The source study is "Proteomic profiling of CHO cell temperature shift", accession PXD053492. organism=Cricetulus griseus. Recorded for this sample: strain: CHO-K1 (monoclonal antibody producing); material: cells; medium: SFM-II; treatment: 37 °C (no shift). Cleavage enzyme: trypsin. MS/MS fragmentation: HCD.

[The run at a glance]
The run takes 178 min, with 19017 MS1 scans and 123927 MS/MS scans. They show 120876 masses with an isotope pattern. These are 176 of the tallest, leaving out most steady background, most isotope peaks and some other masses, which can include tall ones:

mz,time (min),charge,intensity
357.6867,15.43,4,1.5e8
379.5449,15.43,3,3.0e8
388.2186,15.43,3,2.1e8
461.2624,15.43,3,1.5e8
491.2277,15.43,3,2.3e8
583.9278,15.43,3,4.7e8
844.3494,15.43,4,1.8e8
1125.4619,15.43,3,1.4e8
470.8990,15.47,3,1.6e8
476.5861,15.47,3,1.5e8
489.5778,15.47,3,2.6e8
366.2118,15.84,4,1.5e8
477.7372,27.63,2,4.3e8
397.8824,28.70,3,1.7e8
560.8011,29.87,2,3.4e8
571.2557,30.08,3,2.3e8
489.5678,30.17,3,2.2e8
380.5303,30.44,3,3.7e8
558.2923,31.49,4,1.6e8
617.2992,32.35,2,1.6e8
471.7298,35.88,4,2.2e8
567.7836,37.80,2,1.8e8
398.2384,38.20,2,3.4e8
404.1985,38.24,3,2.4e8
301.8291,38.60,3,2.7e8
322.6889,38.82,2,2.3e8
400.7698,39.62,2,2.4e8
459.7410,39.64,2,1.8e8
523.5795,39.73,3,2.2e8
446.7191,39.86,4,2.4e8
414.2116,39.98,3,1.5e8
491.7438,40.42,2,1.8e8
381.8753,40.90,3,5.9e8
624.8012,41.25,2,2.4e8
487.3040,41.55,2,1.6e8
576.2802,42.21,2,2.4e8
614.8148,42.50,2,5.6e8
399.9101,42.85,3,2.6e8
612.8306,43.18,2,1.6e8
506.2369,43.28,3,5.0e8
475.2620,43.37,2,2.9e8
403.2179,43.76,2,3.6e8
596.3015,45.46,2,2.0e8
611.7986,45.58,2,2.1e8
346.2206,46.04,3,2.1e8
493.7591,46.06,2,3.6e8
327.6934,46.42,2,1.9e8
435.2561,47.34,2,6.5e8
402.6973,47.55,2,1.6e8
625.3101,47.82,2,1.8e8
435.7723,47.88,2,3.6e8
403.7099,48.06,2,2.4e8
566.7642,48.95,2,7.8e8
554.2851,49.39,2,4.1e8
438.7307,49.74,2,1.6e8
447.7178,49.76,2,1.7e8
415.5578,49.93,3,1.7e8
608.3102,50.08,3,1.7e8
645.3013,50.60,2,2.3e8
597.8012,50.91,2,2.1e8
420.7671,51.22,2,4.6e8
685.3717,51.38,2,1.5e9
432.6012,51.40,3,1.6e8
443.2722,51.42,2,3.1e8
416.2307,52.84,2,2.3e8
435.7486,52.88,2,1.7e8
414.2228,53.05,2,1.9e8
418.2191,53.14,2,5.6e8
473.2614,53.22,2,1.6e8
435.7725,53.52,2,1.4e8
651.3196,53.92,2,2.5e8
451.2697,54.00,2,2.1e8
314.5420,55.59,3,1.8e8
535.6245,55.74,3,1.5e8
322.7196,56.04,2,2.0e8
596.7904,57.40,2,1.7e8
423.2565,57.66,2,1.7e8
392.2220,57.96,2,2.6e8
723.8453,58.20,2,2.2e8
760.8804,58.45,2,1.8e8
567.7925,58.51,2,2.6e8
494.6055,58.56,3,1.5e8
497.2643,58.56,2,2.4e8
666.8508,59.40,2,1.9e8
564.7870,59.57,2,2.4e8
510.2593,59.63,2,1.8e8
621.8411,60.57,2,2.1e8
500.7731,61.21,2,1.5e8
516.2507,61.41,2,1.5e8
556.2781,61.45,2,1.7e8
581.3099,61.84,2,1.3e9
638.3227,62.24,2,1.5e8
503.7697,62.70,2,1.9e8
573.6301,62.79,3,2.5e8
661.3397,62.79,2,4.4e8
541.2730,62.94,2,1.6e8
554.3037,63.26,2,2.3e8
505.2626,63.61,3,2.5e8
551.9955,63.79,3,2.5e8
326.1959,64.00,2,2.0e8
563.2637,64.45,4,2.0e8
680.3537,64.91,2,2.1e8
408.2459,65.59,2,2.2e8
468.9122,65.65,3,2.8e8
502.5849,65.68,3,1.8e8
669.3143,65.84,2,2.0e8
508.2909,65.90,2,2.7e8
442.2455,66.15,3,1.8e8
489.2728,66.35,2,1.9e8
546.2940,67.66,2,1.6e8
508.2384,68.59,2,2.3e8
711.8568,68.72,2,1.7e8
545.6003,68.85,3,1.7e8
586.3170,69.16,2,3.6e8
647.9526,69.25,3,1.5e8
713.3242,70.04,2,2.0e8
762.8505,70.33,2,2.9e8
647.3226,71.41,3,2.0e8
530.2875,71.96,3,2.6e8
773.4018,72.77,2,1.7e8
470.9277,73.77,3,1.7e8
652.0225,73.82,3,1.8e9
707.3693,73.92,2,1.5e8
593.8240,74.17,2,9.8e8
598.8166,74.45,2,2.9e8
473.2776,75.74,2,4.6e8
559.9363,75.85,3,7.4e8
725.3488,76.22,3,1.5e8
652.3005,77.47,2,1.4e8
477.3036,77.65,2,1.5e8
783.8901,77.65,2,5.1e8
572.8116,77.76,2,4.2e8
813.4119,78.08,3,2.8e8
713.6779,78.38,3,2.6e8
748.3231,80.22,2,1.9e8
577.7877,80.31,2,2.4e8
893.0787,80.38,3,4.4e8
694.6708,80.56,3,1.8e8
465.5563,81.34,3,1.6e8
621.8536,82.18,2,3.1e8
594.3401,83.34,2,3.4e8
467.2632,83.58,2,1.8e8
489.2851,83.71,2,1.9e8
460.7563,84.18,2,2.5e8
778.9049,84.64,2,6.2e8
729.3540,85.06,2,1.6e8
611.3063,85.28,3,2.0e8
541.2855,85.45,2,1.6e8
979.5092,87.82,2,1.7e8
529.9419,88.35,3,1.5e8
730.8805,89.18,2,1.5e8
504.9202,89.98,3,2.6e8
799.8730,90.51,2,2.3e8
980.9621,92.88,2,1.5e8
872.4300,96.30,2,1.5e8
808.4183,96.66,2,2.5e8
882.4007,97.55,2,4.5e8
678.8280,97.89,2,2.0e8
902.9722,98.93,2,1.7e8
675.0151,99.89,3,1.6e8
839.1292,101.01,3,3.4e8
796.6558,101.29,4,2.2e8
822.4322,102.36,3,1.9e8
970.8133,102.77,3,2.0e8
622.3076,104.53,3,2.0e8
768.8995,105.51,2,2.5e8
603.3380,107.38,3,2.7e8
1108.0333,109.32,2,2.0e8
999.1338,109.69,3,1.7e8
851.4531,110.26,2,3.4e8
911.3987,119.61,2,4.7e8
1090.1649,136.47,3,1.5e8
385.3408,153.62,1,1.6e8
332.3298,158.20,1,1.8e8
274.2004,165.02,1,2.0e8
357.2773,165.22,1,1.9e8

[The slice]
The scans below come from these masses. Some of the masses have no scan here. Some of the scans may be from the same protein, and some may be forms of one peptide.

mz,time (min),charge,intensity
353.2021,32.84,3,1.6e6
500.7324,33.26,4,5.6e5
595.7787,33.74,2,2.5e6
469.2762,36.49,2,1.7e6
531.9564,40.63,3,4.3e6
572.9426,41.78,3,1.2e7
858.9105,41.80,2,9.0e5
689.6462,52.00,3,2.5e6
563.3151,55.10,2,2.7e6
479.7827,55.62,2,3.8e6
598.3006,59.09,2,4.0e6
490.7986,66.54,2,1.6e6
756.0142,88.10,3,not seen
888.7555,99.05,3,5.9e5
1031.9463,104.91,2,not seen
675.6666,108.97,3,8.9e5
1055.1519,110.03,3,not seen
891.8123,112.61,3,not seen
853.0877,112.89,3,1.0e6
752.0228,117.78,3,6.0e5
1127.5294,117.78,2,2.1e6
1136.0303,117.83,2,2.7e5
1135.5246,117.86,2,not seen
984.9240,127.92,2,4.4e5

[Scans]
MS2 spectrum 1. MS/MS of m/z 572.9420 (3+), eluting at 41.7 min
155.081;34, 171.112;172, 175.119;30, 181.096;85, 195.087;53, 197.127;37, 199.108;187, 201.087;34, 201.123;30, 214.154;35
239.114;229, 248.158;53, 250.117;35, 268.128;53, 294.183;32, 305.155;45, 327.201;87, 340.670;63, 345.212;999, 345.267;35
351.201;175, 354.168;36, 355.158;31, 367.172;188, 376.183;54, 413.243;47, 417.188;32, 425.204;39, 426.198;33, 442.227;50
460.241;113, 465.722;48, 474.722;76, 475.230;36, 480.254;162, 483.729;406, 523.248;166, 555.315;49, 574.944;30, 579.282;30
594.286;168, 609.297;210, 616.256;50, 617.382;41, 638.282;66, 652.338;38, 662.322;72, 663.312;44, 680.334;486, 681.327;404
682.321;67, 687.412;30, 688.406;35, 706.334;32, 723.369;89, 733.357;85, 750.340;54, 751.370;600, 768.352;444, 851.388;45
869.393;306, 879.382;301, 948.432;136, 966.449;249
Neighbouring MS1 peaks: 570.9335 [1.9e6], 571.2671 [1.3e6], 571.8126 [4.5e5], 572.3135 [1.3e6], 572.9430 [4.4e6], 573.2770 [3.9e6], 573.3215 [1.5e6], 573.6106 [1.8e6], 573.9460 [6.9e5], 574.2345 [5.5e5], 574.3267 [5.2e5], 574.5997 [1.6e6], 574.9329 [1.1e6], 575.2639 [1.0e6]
Peaks accounted for:
- 751.370: b7
- 680.334: b6
- 768.352: y8
- 483.729: y10^2
- 681.327: y7
- 869.393: y9
- 966.449: y10
- 239.114: b2
- 609.297: b5
- 367.172: b3
- 199.108: int. PT
- 351.201: y3
- 171.112: int. PT-28
- 594.286: y6
- 523.248: y5
- 480.254: b4
- 948.432: y10-18
- 181.096: int. PT-18
- 733.357: b7-18
- 474.722: y10-18^2
- 662.322: b6-18
- 340.670: b6^2
- 750.340: y8-18
- 442.227: int. QIEA
- 851.388: y9-18
- 305.155: b5^2
- 663.312: b6-17
- 652.338: a6
- 201.087: int. EA
- 426.198: y9-18^2
- 294.183: y2
Interpretation: THQIEAAPTSSAGDGFK (0.99)

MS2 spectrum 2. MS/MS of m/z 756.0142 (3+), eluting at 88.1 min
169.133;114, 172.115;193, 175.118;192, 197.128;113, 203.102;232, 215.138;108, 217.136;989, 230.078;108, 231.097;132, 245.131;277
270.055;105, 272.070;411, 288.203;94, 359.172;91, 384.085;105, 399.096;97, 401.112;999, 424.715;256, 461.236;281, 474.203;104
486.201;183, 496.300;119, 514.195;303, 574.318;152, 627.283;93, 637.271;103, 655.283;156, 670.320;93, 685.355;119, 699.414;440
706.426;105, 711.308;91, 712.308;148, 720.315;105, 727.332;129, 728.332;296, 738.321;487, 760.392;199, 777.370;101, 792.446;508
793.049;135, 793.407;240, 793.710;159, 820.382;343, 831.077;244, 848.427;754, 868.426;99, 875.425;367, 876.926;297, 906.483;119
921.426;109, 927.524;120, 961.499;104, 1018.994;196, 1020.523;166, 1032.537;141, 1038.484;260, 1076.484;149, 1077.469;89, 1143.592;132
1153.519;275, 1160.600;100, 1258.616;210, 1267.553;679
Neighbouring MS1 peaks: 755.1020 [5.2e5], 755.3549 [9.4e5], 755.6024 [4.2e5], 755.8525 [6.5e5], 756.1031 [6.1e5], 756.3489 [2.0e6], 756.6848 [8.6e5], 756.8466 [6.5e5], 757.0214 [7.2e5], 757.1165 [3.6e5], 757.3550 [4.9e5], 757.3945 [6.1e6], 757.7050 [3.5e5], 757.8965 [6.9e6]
Peaks accounted for:
- 401.112: b3
- 792.446: y7
- 272.070: b2
- 820.382: y15^2
- 514.195: b4
- 876.926: y16^2
- 175.118: y1
- 486.201: a4
- 1020.523: y9
- 727.332: y13^2
- 496.300: y4
- 906.483: y8
- 384.085: b3-17
- 1160.600: y11-18
- 288.203: y2
- 627.283: b5
Interpretation: C[Carbamidomethyl]Q[Ammonia-loss]EILSVDC[Carbamidomethyl]SANNPAQAHLR (0.75); alternatively none of these (0.25)

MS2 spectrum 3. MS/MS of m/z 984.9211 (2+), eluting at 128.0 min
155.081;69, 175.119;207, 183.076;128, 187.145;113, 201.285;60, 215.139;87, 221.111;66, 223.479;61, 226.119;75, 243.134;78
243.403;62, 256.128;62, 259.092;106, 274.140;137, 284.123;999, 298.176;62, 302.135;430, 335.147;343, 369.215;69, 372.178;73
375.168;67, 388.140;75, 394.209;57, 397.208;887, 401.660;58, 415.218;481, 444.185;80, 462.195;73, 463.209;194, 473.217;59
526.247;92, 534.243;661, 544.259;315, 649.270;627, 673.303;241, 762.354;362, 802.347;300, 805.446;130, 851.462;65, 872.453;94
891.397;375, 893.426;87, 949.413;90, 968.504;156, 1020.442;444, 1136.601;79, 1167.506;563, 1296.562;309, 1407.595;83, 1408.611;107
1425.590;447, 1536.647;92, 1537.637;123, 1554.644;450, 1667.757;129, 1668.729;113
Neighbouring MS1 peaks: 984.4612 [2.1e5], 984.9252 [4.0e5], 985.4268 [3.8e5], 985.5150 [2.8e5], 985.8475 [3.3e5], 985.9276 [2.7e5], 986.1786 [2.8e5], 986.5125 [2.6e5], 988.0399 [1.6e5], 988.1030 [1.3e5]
Peaks accounted for:
- 284.123: b3-18
- 397.208: b4-18
- 534.243: y4
- 649.270: y5
- 1167.506: y9
- 415.218: b4
- 1554.644: y12
- 1425.590: y11
- 1020.442: y8
- 302.135: b3
- 891.397: y7
- 762.354: y6
- 335.147: y2
- 544.259: b5
- 1296.562: y10
- 802.347: b7
- 673.303: b6
- 175.119: y1
- 463.209: y3
- 274.140: a3
- 183.076: b2-18
- 187.145: int. TI-28
- 259.092: int. EE
- 526.247: b5-18
- 949.413: b8
- 215.139: int. TI
- 1407.595: y11-18
- 243.134: int. IE
- 372.178: int. IEE
Interpretation: [Acetyl]-SATIEEEFEELDAQC[Carbamidomethyl]R (0.99)

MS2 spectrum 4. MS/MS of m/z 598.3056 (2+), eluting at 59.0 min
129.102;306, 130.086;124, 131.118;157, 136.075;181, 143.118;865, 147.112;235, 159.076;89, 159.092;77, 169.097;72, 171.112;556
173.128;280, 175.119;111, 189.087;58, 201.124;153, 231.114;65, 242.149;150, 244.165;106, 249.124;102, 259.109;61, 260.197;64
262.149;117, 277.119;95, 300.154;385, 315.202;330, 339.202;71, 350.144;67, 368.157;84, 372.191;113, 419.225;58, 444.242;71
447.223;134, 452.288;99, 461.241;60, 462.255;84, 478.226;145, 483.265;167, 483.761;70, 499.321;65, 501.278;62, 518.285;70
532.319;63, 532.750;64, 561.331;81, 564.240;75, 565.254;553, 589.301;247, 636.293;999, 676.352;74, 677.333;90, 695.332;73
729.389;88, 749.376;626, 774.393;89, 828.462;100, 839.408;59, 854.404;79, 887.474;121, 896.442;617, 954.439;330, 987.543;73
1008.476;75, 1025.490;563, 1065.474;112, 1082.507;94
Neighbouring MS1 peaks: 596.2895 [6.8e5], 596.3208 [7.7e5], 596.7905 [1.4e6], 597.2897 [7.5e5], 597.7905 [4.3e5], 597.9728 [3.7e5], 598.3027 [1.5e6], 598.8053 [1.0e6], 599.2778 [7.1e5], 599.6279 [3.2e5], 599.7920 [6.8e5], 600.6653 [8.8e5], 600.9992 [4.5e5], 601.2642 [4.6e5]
Peaks accounted for:
- 636.293: y6
- 143.118: a2
- 749.376: y7
- 896.442: y8
- 1025.490: y9
- 171.112: b2
- 565.254: y5
- 300.154: b3
- 589.301: prec-18^2
- 478.226: y4
- 447.223: b4
- 262.149: y2
- 175.119: y1
- 249.124: int. EF-28
- 277.119: int. EF
- 159.076: int. AS
- 1008.476: y9-17
- 259.109: int. EF-18
- 461.241: int. EFLA
- 419.225: a4
Interpretation: AVEFLASSESR (0.90)

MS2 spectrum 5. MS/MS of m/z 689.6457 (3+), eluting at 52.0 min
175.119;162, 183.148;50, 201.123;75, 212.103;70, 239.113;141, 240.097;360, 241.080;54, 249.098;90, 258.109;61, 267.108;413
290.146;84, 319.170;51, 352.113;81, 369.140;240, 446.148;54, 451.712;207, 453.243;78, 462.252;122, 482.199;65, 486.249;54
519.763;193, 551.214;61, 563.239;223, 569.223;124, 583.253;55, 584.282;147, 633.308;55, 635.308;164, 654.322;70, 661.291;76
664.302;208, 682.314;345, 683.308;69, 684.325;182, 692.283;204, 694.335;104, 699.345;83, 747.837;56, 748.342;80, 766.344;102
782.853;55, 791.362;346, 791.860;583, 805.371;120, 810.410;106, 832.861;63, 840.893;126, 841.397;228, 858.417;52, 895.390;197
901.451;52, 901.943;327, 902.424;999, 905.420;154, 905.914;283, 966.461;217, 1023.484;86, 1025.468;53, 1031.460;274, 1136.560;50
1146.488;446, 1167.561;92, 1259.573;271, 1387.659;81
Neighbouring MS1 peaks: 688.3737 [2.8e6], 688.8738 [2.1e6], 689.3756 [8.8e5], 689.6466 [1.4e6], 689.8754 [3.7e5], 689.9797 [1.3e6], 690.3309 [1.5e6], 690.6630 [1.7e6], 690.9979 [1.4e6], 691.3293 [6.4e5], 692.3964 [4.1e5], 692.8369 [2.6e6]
Peaks accounted for:
- 791.860: y14^2 13C
- 240.097: b2-18
- 791.362: y14^2
- 905.914: y16^2 13C
- 369.140: b3-18
- 841.397: y15^2 13C
- 895.390: y8
- 635.308: y6
- 175.119: y1
- 905.420: y16^2
- 840.893: y15^2
- 766.344: y7
- 1023.484: y9
- 748.342: y7-18
- 258.109: b2
- 747.837: y13^2
- 633.308: y11^2
- 782.853: y14-17^2
- 446.148: int. SDNE
- 241.080: b2-17
- 319.170: y3
- 1136.560: y10
Interpretation: EQEVSDNELKEMSTQGSR (0.99)

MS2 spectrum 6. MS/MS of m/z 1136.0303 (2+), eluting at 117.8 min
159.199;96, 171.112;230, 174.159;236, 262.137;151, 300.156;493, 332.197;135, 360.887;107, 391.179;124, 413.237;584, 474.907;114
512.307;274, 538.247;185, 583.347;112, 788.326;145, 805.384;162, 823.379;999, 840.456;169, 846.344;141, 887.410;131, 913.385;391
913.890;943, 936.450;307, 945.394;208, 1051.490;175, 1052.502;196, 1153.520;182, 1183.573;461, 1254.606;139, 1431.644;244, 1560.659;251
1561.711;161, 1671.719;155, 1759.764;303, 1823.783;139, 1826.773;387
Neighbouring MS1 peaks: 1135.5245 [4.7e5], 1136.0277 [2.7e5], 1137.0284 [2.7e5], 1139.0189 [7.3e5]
Peaks accounted for:
- 823.379: y7
- 413.237: b4
- 300.156: b3
- 936.450: y8
- 512.307: b5
- 171.112: b2
- 1052.502: y9 13C
- 538.247: y4
- 1051.490: y9
- 840.456: b8
- 805.384: y7-18
- 262.137: y2
- 391.179: y3
- 583.347: b6
Interpretation: AVEIVAQEM[Oxidation]MTDLPSTFEDK isolated at M+1 (0.55); alternatively AVEIVAQEMM[Oxidation]TDLPSTFEDK isolated at M+1 (0.40)
The peaks do not settle the modification site.

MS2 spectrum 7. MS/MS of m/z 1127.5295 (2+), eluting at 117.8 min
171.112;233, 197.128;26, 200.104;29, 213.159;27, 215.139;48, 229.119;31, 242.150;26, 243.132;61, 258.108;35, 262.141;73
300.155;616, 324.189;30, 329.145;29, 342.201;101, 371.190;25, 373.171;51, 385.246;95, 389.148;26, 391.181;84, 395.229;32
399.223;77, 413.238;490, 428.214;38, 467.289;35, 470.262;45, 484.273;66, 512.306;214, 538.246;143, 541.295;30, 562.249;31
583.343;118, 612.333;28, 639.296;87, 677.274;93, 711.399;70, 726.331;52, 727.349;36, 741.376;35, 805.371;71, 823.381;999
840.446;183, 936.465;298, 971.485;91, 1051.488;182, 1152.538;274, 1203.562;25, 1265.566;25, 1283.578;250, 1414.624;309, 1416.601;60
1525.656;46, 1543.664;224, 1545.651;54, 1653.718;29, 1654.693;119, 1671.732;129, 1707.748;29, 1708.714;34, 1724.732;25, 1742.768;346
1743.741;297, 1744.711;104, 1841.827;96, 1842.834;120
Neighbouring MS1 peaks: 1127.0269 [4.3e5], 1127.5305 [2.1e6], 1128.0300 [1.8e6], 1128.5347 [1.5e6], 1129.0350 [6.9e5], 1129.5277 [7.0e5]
Peaks accounted for:
- 823.381: y7
- 300.155: b3
- 413.238: b4
- 1742.768: y15
- 1414.624: y12
- 936.465: y8
- 1152.538: y10
- 1283.578: y11
- 171.112: b2
- 1543.664: y13
- 512.306: b5
- 840.446: b8
- 1051.488: y9
- 538.246: y4
- 1671.732: y14
- 1842.834: y16 13C
- 1654.693: y14-17
- 583.343: b6
- 342.201: int. VEI
- 1841.827: y16
- 385.246: a4
- 677.274: int. PSTFED
- 971.485: b9
- 639.296: y5
- 391.181: y3
- 399.223: int. LPST
- 262.141: y2
- 805.371: y7-18
- 711.399: b7
- 243.132: int. EI
- 726.331: y6
- 373.171: y3-18
- 215.139: int. EI-28
- 1525.656: y13-18
- 428.214: int. VAQE
- 258.108: int. QE
- 395.229: b4-18
- 562.249: int. PSTFE
- 229.119: int. VE
- 324.189: int. VEI-18
- 329.145: int. AQE
- 200.104: int. AQ
- 1653.718: y14-18
- 213.159: int. IV
- 389.148: int. QEM
- 1724.732: y15-18
- 1203.562: b11
- 1265.566: y11-18
Interpretation: AVEIVAQEMMTDLPSTFEDK (0.99)

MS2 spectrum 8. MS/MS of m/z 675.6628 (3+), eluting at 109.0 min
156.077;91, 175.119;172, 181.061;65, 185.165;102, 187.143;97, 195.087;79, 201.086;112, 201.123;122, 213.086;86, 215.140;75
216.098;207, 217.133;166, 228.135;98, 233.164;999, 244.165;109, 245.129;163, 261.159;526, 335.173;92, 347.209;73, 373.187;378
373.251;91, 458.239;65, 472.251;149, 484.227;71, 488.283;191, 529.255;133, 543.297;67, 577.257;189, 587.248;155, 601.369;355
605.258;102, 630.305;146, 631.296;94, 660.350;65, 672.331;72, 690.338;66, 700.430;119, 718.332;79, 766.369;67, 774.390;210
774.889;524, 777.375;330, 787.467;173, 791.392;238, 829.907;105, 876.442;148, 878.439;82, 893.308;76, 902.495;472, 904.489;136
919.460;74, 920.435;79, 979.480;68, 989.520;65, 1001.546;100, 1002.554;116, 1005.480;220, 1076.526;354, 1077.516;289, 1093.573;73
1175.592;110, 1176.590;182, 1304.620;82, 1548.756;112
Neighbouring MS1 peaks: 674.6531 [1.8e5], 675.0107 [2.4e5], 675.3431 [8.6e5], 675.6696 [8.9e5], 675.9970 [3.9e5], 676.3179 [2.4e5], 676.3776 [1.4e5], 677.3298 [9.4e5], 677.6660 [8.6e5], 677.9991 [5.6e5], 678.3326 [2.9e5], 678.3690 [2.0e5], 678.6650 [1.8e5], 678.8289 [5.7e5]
Peaks accounted for:
- 233.164: a2
- 261.159: b2
- 791.392: y7
- 577.257: y5
- 175.119: y1
- 878.439: b7
- 919.460: y8
- 347.209: y3
- 672.331: y6-18
- 690.338: y6
Interpretation: IFYPDLEEVQTLDDTAR (0.99)
Likely also present: FLSQPFQVAEVFTGHMGK, charge 3, m/z 675.00; its peaks: y3 335.173, y5 529.255, y6 630.305, y7 777.375, y8 876.442, y9 1005.480, y10 1076.526, y11 1175.592

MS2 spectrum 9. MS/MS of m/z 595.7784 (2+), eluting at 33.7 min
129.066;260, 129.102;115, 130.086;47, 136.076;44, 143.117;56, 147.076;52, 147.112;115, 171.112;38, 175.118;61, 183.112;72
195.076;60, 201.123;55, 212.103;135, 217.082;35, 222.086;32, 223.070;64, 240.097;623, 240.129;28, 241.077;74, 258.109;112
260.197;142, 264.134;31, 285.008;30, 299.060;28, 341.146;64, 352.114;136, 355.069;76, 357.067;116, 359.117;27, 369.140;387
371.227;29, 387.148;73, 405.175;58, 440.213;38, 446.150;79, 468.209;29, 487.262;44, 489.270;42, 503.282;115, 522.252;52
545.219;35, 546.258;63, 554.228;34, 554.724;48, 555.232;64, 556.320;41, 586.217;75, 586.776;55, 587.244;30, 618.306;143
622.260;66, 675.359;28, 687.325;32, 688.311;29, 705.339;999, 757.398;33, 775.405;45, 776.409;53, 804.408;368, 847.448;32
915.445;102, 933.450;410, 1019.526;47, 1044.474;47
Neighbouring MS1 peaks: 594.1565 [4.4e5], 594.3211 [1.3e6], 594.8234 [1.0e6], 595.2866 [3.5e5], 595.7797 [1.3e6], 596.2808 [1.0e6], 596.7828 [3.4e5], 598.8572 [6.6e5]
Peaks accounted for:
- 705.339: y6
- 240.097: b2-18
- 933.450: y8
- 369.140: b3-18
- 804.408: y7
- 618.306: y5
- 260.197: y2
- 147.112: y1
- 503.282: y4
- 129.102: y1-18
- 258.109: b2
- 915.445: y8-18
- 446.150: int. SDNE
- 387.148: b3
- 586.776: prec-18^2
- 522.252: y9-18^2
- 130.086: y1-17
- 1044.474: y9-17
- 687.325: y6-18
- 688.311: y6-17
- 371.227: y3-18
- 468.209: b4-18
- 359.117: int. DNE
Interpretation: EQEVSDNELK (0.99)

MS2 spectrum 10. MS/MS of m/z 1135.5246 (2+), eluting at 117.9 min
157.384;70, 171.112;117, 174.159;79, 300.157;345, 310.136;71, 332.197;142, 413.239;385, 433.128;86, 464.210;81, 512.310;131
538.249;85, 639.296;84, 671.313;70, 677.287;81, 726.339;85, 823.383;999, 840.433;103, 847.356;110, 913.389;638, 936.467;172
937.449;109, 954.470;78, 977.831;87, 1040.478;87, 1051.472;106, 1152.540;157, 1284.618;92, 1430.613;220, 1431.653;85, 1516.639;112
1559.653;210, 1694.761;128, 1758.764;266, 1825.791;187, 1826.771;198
Relative to scan 7, the neutral mass is about 15.99 Da heavier. The peaks in common include that scan's b5, b8, y4, y5, y6, y7, y8 and y10. Moved by the same mass: that scan's y12 to 1430.613, y13 to 1559.653, y15 to 1758.764.
Peaks accounted for:
- 823.383: y7
- 413.239: b4
- 300.157: b3
- 1758.764: y15
- 1430.613: y12
- 1559.653: y13
- 936.467: y8
- 1152.540: y10
- 512.310: b5
- 1694.761: y15-64
- 171.112: b2
- 840.433: b8
- 538.249: y4
- 726.339: y6
- 639.296: y5
- 954.470: b9-17
Interpretation: AVEIVAQEMM[Oxidation]TDLPSTFEDK (0.70); alternatively AVEIVAQEM[Oxidation]MTDLPSTFEDK (0.25)
The peaks do not settle the modification site.

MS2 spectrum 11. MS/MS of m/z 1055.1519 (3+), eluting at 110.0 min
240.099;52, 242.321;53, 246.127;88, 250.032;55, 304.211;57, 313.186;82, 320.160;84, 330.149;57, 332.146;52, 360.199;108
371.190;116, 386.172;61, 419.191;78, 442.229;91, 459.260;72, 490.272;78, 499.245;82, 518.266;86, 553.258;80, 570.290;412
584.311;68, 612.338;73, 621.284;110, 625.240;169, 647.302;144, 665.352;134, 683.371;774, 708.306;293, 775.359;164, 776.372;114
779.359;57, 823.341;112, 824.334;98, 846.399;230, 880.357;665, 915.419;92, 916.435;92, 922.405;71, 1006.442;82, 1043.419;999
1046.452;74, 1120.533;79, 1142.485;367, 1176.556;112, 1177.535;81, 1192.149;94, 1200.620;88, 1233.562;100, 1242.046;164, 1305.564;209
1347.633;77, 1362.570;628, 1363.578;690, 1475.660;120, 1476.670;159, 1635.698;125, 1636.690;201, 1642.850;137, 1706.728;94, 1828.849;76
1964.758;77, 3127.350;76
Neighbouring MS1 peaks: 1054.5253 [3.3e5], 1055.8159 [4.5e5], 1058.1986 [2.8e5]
Peaks accounted for:
- 1043.419: y9
- 683.371: b7
- 1363.578: y12 13C
- 880.357: y8
- 1362.570: y12
- 570.290: b6
- 1142.485: y10
- 708.306: y6
- 1305.564: y11
- 1636.690: y14 13C
- 1476.670: y13 13C
- 647.302: int. PYSAVE
- 665.352: b7-18
- 1635.698: y14
- 1475.660: y13
- 371.190: b4
- 823.341: y7
- 621.284: y5
- 360.199: y3
- 1706.728: y15
- 442.229: b5
- 1200.620: b12
- 320.160: int. GYV
- 313.186: int. AQI
- 553.258: b6-17
- 419.191: int. PYSA
Interpretation: ALADAQIPYSAVEQAC[Carbamidomethyl]IGYVYGDSTC[Carbamidomethyl]GQR (0.99)

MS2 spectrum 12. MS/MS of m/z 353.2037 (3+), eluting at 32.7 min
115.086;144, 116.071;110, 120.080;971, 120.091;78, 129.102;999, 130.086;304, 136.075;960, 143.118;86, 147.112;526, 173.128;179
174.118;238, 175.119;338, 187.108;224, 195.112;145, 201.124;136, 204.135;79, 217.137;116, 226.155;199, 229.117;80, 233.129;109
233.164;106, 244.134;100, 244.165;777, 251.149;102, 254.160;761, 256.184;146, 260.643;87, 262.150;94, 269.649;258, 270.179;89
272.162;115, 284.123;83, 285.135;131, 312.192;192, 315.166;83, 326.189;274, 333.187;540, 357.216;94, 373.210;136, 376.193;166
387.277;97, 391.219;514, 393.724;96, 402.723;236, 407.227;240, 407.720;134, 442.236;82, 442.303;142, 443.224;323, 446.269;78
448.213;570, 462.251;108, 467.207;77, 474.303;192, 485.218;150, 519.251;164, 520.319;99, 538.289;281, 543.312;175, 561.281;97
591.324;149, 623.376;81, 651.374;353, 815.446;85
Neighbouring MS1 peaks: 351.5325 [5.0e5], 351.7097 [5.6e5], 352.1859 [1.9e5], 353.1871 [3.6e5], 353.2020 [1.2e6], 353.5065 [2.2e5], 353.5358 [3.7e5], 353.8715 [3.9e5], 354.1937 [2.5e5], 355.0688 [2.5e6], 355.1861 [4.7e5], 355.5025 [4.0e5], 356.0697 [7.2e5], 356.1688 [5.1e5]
Peaks accounted for:
- 129.102: y1-18
- 120.080: F immonium
- 136.075: Y immonium
- 244.165: y2
- 254.160: b2
- 147.112: y1
- 391.219: b3
- 651.374: b5
- 130.086: y1-17
- 538.289: b4
- 326.189: b5^2
- 269.649: b4^2
- 407.227: y3
- 402.723: y6^2
- 187.108: b3-18^2
- 226.155: y2-18
- 373.210: b3-18
- 407.720: b6^2
- 285.135: int. HF
- 561.281: int. HFLY
- 260.643: b4-18^2
- 623.376: a5
Interpretation: RPHFLYPK (0.99)

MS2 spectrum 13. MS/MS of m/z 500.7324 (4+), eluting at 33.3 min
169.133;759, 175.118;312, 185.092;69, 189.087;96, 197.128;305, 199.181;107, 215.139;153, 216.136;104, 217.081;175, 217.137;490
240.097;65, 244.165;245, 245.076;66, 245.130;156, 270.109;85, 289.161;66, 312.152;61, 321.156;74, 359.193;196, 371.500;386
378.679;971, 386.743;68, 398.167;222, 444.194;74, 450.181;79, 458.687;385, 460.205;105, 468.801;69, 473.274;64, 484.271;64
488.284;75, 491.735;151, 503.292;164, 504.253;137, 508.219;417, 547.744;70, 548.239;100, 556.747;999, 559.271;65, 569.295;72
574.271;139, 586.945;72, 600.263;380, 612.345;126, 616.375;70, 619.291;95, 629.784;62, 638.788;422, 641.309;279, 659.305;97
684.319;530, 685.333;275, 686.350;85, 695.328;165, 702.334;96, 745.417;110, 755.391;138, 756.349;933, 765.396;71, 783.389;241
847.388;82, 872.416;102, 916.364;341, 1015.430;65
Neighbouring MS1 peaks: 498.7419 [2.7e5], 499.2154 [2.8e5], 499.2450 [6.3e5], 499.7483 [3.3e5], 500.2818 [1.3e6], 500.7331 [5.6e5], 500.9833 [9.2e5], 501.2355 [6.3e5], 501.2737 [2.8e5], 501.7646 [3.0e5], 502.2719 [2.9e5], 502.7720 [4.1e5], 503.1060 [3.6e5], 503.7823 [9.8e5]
Peaks accounted for:
- 556.747: y9^2
- 169.133: int. PV-28
- 684.319: b6-18
- 508.219: y8^2
- 371.500: y9^3
- 458.687: y7^2
- 600.263: y10^2
- 916.364: y7
- 175.118: y1
- 197.128: int. PV
- 641.309: y5
- 783.389: b7-18
- 217.081: int. ED-28
- 215.139: a2
- 504.253: y4
- 460.205: int. SKED
- 216.136: int. SK
- 548.239: y9-17^2
- 702.334: b6
- 321.156: y5^2
- 569.295: b5-18
- 547.744: y9-18^2
- 185.092: int. SP
- 289.161: y2
- 245.076: int. ED
- 1015.430: y8
- 312.152: b3-18
Interpretation: ELSKEDVSPVC[Carbamidomethyl]DHSQNR (0.99)

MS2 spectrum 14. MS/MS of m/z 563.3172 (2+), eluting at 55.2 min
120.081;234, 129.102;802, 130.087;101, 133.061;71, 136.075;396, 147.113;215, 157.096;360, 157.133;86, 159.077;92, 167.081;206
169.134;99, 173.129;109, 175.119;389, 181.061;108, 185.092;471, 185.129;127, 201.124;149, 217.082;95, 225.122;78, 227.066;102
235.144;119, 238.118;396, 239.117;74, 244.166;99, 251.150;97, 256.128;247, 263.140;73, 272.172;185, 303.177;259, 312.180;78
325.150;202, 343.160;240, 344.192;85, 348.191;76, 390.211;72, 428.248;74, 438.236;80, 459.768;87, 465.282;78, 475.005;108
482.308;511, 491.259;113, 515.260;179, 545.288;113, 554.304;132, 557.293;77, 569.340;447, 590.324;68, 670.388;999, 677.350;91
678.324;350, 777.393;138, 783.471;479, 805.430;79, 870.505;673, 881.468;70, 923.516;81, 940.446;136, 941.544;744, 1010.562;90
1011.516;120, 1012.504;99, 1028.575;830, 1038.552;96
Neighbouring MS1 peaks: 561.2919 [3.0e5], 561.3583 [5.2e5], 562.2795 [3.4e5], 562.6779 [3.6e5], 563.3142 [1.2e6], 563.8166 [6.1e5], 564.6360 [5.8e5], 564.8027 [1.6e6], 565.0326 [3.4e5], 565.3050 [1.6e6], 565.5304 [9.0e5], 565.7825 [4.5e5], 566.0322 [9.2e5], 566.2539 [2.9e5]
Peaks accounted for:
- 670.388: y6
- 1028.575: y10
- 941.544: y9
- 870.505: y8
- 482.308: y4
- 783.471: y7
- 185.092: b2
- 569.340: y5
- 238.118: b3-18
- 175.119: y1
- 157.096: a2
- 256.128: b3
- 343.160: b4
- 167.081: b2-18
- 325.150: b4-18
- 201.124: int. SL
- 173.129: int. SL-28
- 159.077: int. SA
- 1010.562: y10-18
- 438.236: b5-18
- 465.282: y4-17
- 557.293: b6
Interpretation: PSASLTSPPLR (0.99)
Likely also present: IAYVYPDQR, charge 2, m/z 562.79; its peaks: b2 185.129, y2 303.177, b3 348.191, y4 515.260, y5 678.324, y6 777.393, y7 940.446

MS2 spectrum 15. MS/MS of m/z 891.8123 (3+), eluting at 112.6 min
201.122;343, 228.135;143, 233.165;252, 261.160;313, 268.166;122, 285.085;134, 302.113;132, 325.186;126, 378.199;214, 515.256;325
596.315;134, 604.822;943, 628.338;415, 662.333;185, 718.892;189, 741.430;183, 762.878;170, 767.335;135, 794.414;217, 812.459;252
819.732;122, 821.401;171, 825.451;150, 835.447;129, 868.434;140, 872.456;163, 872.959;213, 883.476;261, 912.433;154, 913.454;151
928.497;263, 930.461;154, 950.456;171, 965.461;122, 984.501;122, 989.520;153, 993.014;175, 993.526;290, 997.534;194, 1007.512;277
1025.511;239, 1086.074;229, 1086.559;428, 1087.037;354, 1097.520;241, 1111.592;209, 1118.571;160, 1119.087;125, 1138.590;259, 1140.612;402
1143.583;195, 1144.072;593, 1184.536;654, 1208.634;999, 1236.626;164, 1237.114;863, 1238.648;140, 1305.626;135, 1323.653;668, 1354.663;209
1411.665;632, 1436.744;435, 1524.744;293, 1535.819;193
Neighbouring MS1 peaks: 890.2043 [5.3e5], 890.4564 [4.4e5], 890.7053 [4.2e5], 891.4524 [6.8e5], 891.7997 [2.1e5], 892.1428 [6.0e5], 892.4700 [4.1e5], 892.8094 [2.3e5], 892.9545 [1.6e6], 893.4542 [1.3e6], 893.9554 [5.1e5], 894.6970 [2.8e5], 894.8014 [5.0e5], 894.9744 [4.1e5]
Peaks accounted for:
- 1208.634: y12
- 604.822: y12^2
- 1323.653: y13
- 1436.744: y14
- 628.338: y6
- 515.256: y5
- 1007.512: b10-18
- 1138.590: b11
- 812.459: y8
- 1025.511: b10
- 378.199: y4
- 1111.592: y11
- 997.534: y10
- 1535.819: y15
- 718.892: y14^2
- 662.333: y13^2
- 741.430: y7
- 1118.571: y21^2
- 912.433: b9
- 989.520: y19^2
- 228.135: b3
- 596.315: y12-17^2
- 325.186: b4
- 268.166: int. LGP
Interpretation: GLGPIEEDTILVIDPNNAAILHSSGK (0.90)

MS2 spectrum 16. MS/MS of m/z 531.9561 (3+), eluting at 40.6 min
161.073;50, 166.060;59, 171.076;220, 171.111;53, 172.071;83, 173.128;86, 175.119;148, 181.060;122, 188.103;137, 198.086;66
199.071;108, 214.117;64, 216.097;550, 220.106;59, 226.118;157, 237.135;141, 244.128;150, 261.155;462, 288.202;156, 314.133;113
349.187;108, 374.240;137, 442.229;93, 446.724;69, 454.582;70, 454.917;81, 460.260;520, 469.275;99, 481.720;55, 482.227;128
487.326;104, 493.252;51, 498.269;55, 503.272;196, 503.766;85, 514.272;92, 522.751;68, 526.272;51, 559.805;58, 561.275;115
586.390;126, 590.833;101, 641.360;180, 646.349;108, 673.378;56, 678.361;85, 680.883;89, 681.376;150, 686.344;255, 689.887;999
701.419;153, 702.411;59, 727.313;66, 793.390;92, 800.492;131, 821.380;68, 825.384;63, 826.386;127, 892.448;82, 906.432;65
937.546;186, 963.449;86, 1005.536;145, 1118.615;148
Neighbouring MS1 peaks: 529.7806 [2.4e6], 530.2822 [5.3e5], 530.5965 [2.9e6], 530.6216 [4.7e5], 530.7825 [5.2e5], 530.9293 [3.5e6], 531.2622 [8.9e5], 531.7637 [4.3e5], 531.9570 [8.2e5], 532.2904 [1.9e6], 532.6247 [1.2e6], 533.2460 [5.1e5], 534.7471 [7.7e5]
Peaks accounted for:
- 689.887: y12^2
- 216.097: b2
- 460.260: y12^3
- 261.155: y2
- 937.546: y8
- 641.360: y11^2
- 701.419: y6
- 244.128: y2-17
- 681.376: y12-17^2
- 237.135: int. HV
- 374.240: y3
- 188.103: a2
- 800.492: y7
- 586.390: y5
- 314.133: int. PTD
- 199.071: b2-17
- 487.326: y4
- 590.833: y10^2
- 469.275: y8^2
- 442.229: int. PTDK
- 680.883: y12-18^2
- 198.086: b2-18
Interpretation: TNPTDKHVDVLINK (0.99)

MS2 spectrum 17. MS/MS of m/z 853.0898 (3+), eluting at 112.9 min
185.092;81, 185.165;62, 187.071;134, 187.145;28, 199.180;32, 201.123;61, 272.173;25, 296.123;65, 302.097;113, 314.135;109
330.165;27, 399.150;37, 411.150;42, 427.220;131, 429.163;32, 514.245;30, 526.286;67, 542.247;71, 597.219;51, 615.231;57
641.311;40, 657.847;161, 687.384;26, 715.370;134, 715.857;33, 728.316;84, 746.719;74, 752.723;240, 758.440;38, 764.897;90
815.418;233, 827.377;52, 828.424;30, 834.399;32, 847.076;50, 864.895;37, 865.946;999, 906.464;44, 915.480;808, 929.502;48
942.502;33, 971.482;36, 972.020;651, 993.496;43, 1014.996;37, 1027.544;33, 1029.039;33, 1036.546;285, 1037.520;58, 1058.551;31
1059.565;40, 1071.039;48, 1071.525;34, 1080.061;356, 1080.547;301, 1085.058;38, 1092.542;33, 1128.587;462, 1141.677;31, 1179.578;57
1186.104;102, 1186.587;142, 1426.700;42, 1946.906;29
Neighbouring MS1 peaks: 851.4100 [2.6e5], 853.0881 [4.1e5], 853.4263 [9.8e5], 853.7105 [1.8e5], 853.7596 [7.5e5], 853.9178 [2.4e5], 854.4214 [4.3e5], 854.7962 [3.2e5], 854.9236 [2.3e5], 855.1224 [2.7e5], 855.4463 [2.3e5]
Peaks accounted for:
- 865.946: y15^2
- 915.480: y16^2
- 972.020: y17^2
- 1128.587: y20^2
- 1080.061: y19^2
- 1036.546: y18^2
- 752.723: y20^3
- 815.418: y14^2
- 657.847: y11^2
- 715.370: y6
- 187.071: b2
- 427.220: int. PSEL
- 302.097: b3
- 314.135: int. PSE
- 1186.104: y21^2
- 764.897: y13^2
- 728.316: b7
- 185.092: int. PS
- 526.286: int. PSELV
- 296.123: int. PSE-18
- 201.123: int. VT
- 615.231: b6
- 827.377: b8
- 597.219: b6-18
- 847.076: prec-18^3
- 1071.039: y19-18^2
- 906.464: y16-18^2
- 399.150: b4
- 971.482: y8-17
- 1027.544: y18-18^2
- 429.163: int. EDPS
- 330.165: int. SEL
- 272.173: y2
Interpretation: GEDPSELVTTVDQVVC[Carbamidomethyl]LESARPR (0.99)

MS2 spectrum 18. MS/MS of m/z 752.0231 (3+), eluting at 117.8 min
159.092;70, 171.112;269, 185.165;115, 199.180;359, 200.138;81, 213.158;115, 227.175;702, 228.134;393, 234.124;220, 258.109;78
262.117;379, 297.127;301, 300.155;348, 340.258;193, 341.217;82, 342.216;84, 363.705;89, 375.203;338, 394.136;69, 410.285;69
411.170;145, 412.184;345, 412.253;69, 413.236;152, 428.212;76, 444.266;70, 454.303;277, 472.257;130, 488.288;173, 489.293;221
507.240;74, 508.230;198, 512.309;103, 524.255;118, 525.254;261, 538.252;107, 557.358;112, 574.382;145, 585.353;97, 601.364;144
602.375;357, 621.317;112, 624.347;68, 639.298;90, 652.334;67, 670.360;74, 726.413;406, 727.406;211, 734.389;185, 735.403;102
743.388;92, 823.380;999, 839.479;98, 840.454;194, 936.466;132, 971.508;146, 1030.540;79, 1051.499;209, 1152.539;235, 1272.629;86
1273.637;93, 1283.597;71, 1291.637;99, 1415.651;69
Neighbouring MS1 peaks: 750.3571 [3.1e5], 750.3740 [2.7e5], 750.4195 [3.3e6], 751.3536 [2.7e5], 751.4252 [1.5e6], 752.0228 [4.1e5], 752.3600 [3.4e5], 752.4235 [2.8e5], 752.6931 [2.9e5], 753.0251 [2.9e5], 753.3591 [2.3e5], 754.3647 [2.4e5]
The same neutral mass as scan 7, at another charge and at about the same time. The peaks in common include that scan's b8, y4, y5, y7, y8, y9, y10 and y11.
Peaks accounted for:
- 823.380: y7
- 300.155: b3
- 171.112: b2
- 1152.539: y10
- 1051.499: y9
- 840.454: b8
- 413.236: b4
- 936.466: y8
- 538.252: y4
- 512.309: b5
- 639.298: y5
- 428.212: int. VAQE
- 1283.597: y11
- 412.253: int. IVAQ
Interpretation: AVEIVAQEMMTDLPSTFEDK (0.99)

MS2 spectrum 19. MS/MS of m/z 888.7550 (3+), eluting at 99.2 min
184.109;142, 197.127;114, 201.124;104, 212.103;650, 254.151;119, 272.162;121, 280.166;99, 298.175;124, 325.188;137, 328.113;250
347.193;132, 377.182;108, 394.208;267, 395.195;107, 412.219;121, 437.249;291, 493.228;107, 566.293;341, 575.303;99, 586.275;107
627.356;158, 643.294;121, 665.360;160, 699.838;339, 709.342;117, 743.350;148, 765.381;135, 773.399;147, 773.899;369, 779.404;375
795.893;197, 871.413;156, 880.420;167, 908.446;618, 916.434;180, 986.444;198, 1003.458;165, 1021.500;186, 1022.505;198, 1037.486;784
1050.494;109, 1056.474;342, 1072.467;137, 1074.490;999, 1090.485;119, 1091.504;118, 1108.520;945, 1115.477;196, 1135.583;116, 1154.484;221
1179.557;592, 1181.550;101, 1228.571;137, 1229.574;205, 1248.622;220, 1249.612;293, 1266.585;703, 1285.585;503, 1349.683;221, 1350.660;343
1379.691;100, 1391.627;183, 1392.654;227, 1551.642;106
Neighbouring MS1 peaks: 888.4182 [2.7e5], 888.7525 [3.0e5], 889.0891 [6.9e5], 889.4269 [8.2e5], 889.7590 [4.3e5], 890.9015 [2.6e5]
Peaks accounted for:
- 1074.490: b11
- 1108.520: y9
- 1037.486: y8
- 1266.585: y11
- 212.103: int. PN
- 908.446: y7
- 1179.557: y10
- 1285.585: b13
- 779.404: y6
- 1056.474: b11-18
- 566.293: y4
- 437.249: y3
- 795.893: y14^2
- 1003.458: b10
- 665.360: y5
- 184.109: int. PN-28
- 325.188: int. PNL
- 412.219: int. PNLS
- 272.162: int. LSA
- 254.151: int. LSA-18
- 1091.504: y9-17
- 201.124: int. LS
- 1379.691: y12
Interpretation: YPSPPMGSVSAPNLSAAEENVEYVR (0.98)
Likely also present: DDPVTNLNNAFEVAEK, charge 2, m/z 888.42; its peaks: b3 328.113, y3 347.193, y5 575.303, y11 1248.622

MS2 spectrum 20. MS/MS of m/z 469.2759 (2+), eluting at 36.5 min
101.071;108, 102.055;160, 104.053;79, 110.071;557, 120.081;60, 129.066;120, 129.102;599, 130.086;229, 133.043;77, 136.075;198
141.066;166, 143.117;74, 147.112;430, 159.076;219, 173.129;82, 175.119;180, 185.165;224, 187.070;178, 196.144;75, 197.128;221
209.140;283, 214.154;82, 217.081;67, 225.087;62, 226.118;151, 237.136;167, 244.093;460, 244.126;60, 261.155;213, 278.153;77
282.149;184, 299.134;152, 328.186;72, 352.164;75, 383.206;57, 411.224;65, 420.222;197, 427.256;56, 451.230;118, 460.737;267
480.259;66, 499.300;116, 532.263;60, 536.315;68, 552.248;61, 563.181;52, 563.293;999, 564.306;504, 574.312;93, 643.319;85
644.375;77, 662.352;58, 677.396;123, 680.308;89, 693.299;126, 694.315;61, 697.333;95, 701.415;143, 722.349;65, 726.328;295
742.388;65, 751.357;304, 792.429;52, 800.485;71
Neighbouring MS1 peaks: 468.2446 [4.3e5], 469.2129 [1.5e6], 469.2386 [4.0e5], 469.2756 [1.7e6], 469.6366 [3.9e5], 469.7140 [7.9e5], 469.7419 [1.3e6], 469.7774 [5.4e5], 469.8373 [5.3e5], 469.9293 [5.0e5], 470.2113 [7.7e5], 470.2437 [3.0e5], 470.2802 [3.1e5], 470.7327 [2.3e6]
Compared with scan 16, this peptide measures about 656.31 Da lighter. Shared peaks include scan 16's y2, y6 and y7.
Peaks accounted for:
- 129.102: y1-18
- 110.071: H immonium
- 564.306: b5
- 147.112: y1
- 209.140: a2
- 130.086: y1-17
- 261.155: y2
- 237.136: b2
- 226.118: b4^2
- 701.415: y6
- 677.396: b6
- 451.230: b4
- 352.164: b3
- 328.186: int. DVL
- 800.485: y7
- 536.315: a5
- 244.126: y2-17
- 427.256: int. VDVL
Interpretation: HVDVLINK (0.99)

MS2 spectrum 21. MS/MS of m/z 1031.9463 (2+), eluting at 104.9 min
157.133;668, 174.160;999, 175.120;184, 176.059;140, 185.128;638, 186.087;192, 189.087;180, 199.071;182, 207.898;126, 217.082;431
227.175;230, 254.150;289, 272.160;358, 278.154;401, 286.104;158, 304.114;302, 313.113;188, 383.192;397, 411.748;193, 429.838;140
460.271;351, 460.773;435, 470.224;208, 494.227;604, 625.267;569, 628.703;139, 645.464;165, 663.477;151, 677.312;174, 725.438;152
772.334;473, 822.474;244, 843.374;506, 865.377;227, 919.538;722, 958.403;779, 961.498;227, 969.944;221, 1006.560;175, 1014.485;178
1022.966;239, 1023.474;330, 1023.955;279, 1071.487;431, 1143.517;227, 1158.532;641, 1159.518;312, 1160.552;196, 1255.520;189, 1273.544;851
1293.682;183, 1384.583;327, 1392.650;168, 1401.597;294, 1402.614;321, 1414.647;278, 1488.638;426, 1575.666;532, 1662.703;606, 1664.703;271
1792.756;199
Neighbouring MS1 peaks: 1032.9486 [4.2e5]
Peaks accounted for:
- 1273.544: y11
- 958.403: y8
- 157.133: a2
- 1158.532: y10
- 185.128: b2
- 1662.703: y15
- 494.227: y4
- 625.267: y5
- 1575.666: y14
- 843.374: y7
- 772.334: y6
- 217.082: int. SE
- 1071.487: y9
- 1488.638: y13
- 278.154: y2
- 383.192: b4-18
- 272.160: b3
- 1384.583: y12-17
- 304.114: int. SES
- 1401.597: y12
- 254.150: b3-18
- 470.224: b5-18
- 1255.520: y11-18
- 199.071: int. SE-18
- 189.087: int. SE-28
- 286.104: int. SES-18
Interpretation: ALSESSSQDSLDAFMSEMK (0.99)

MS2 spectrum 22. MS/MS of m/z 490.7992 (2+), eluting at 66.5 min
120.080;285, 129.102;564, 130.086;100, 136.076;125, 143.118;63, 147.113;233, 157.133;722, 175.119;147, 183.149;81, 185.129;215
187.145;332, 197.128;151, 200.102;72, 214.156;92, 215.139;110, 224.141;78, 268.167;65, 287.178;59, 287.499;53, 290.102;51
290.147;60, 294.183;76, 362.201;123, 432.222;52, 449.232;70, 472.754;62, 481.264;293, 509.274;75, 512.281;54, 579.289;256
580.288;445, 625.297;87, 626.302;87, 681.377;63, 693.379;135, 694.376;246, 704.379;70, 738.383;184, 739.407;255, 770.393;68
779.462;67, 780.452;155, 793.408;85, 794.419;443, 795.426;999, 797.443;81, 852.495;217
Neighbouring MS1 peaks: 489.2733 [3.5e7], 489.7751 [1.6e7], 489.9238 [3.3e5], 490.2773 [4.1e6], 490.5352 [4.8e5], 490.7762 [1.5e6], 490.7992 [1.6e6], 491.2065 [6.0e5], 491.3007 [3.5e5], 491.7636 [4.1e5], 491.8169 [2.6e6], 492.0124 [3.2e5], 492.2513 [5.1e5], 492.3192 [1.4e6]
Peaks accounted for:
- 129.102: y1-18
- 120.080: F immonium
- 739.407: y7
- 147.113: y1
- 852.495: y8
- 130.086: y1-17
- 294.183: y2
- 512.281: y4
Interpretation: KIGGIFAFK (0.90)

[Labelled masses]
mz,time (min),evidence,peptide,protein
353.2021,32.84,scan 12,RPHFLYPK,Clu
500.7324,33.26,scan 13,ELSKEDVSPVC[Carbamidomethyl]DHSQNR,Ptpn2
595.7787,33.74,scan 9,EQEVSDNELK,Clu
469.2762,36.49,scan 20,HVDVLINK,Scp2
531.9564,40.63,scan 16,TNPTDKHVDVLINK,Scp2
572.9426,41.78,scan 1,THQIEAAPTSSAGDGFK,Scp2
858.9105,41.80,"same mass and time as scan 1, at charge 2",THQIEAAPTSSAGDGFK,Scp2
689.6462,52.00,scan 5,EQEVSDNELKEMSTQGSR,Clu
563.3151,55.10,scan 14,PSASLTSPPLR,Scp2
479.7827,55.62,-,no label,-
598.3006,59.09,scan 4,AVEFLASSESR,Lemd2
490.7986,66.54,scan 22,KIGGIFAFK,Scp2
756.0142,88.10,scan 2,C[Carbamidomethyl]Q[Ammonia-loss]EILSVDC[Carbamidomethyl]SANNPAQAHLR (uncertain),"Clu, if the peptide is right"
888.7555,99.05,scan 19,YPSPPMGSVSAPNLSAAEENVEYVR,Crkl
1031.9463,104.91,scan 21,ALSESSSQDSLDAFMSEMK,Slc4a1ap
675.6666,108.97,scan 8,IFYPDLEEVQTLDDTAR,Dut
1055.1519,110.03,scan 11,ALADAQIPYSAVEQAC[Carbamidomethyl]IGYVYGDSTC[Carbamidomethyl]GQR,Scp2
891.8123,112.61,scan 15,GLGPIEEDTILVIDPNNAAILHSSGK,Pam
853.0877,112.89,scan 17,GEDPSELVTTVDQVVC[Carbamidomethyl]LESARPR,Lemd2
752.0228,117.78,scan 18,AVEIVAQEMMTDLPSTFEDK,Scp2
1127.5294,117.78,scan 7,AVEIVAQEMMTDLPSTFEDK,Scp2
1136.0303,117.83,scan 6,AVEIVAQEM[Oxidation]MTDLPSTFEDK isolated at M+1 (site uncertain),Scp2
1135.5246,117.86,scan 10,AVEIVAQEMM[Oxidation]TDLPSTFEDK (site uncertain),Scp2
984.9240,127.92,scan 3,[Acetyl]-SATIEEEFEELDAQC[Carbamidomethyl]R,Ptpn2

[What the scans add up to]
- Scans 1, 6, 7, 10, 11, 14, 16, 18, 20 and 22: 7 peptides of Sterol carrier protein 2 (Scp2, G3GW11). These scans cover residues 2-12, 46-74, 137-150, 251-270, 416-432 and 454-462 of its 547 residues.
- Scans 3 and 13: 2 peptides of Tyrosine-protein phosphatase non-receptor type (Ptpn2, A0A9J7FEZ5). These scans cover residues 2-17 and 291-307 of its 406 residues.
- Scans 4 and 17: 2 peptides of LEM domain-containing protein 2 (Lemd2, A0A9J7EYK2). These scans cover residues 329-351 and 453-463 of its 492 residues.
- Scans 5, 9 and 12: 3 peptides of Clusterin (Clu, G3HNJ3). These scans cover residues 22-39 and 214-221 of its 447 residues. Scan 2 may belong here too.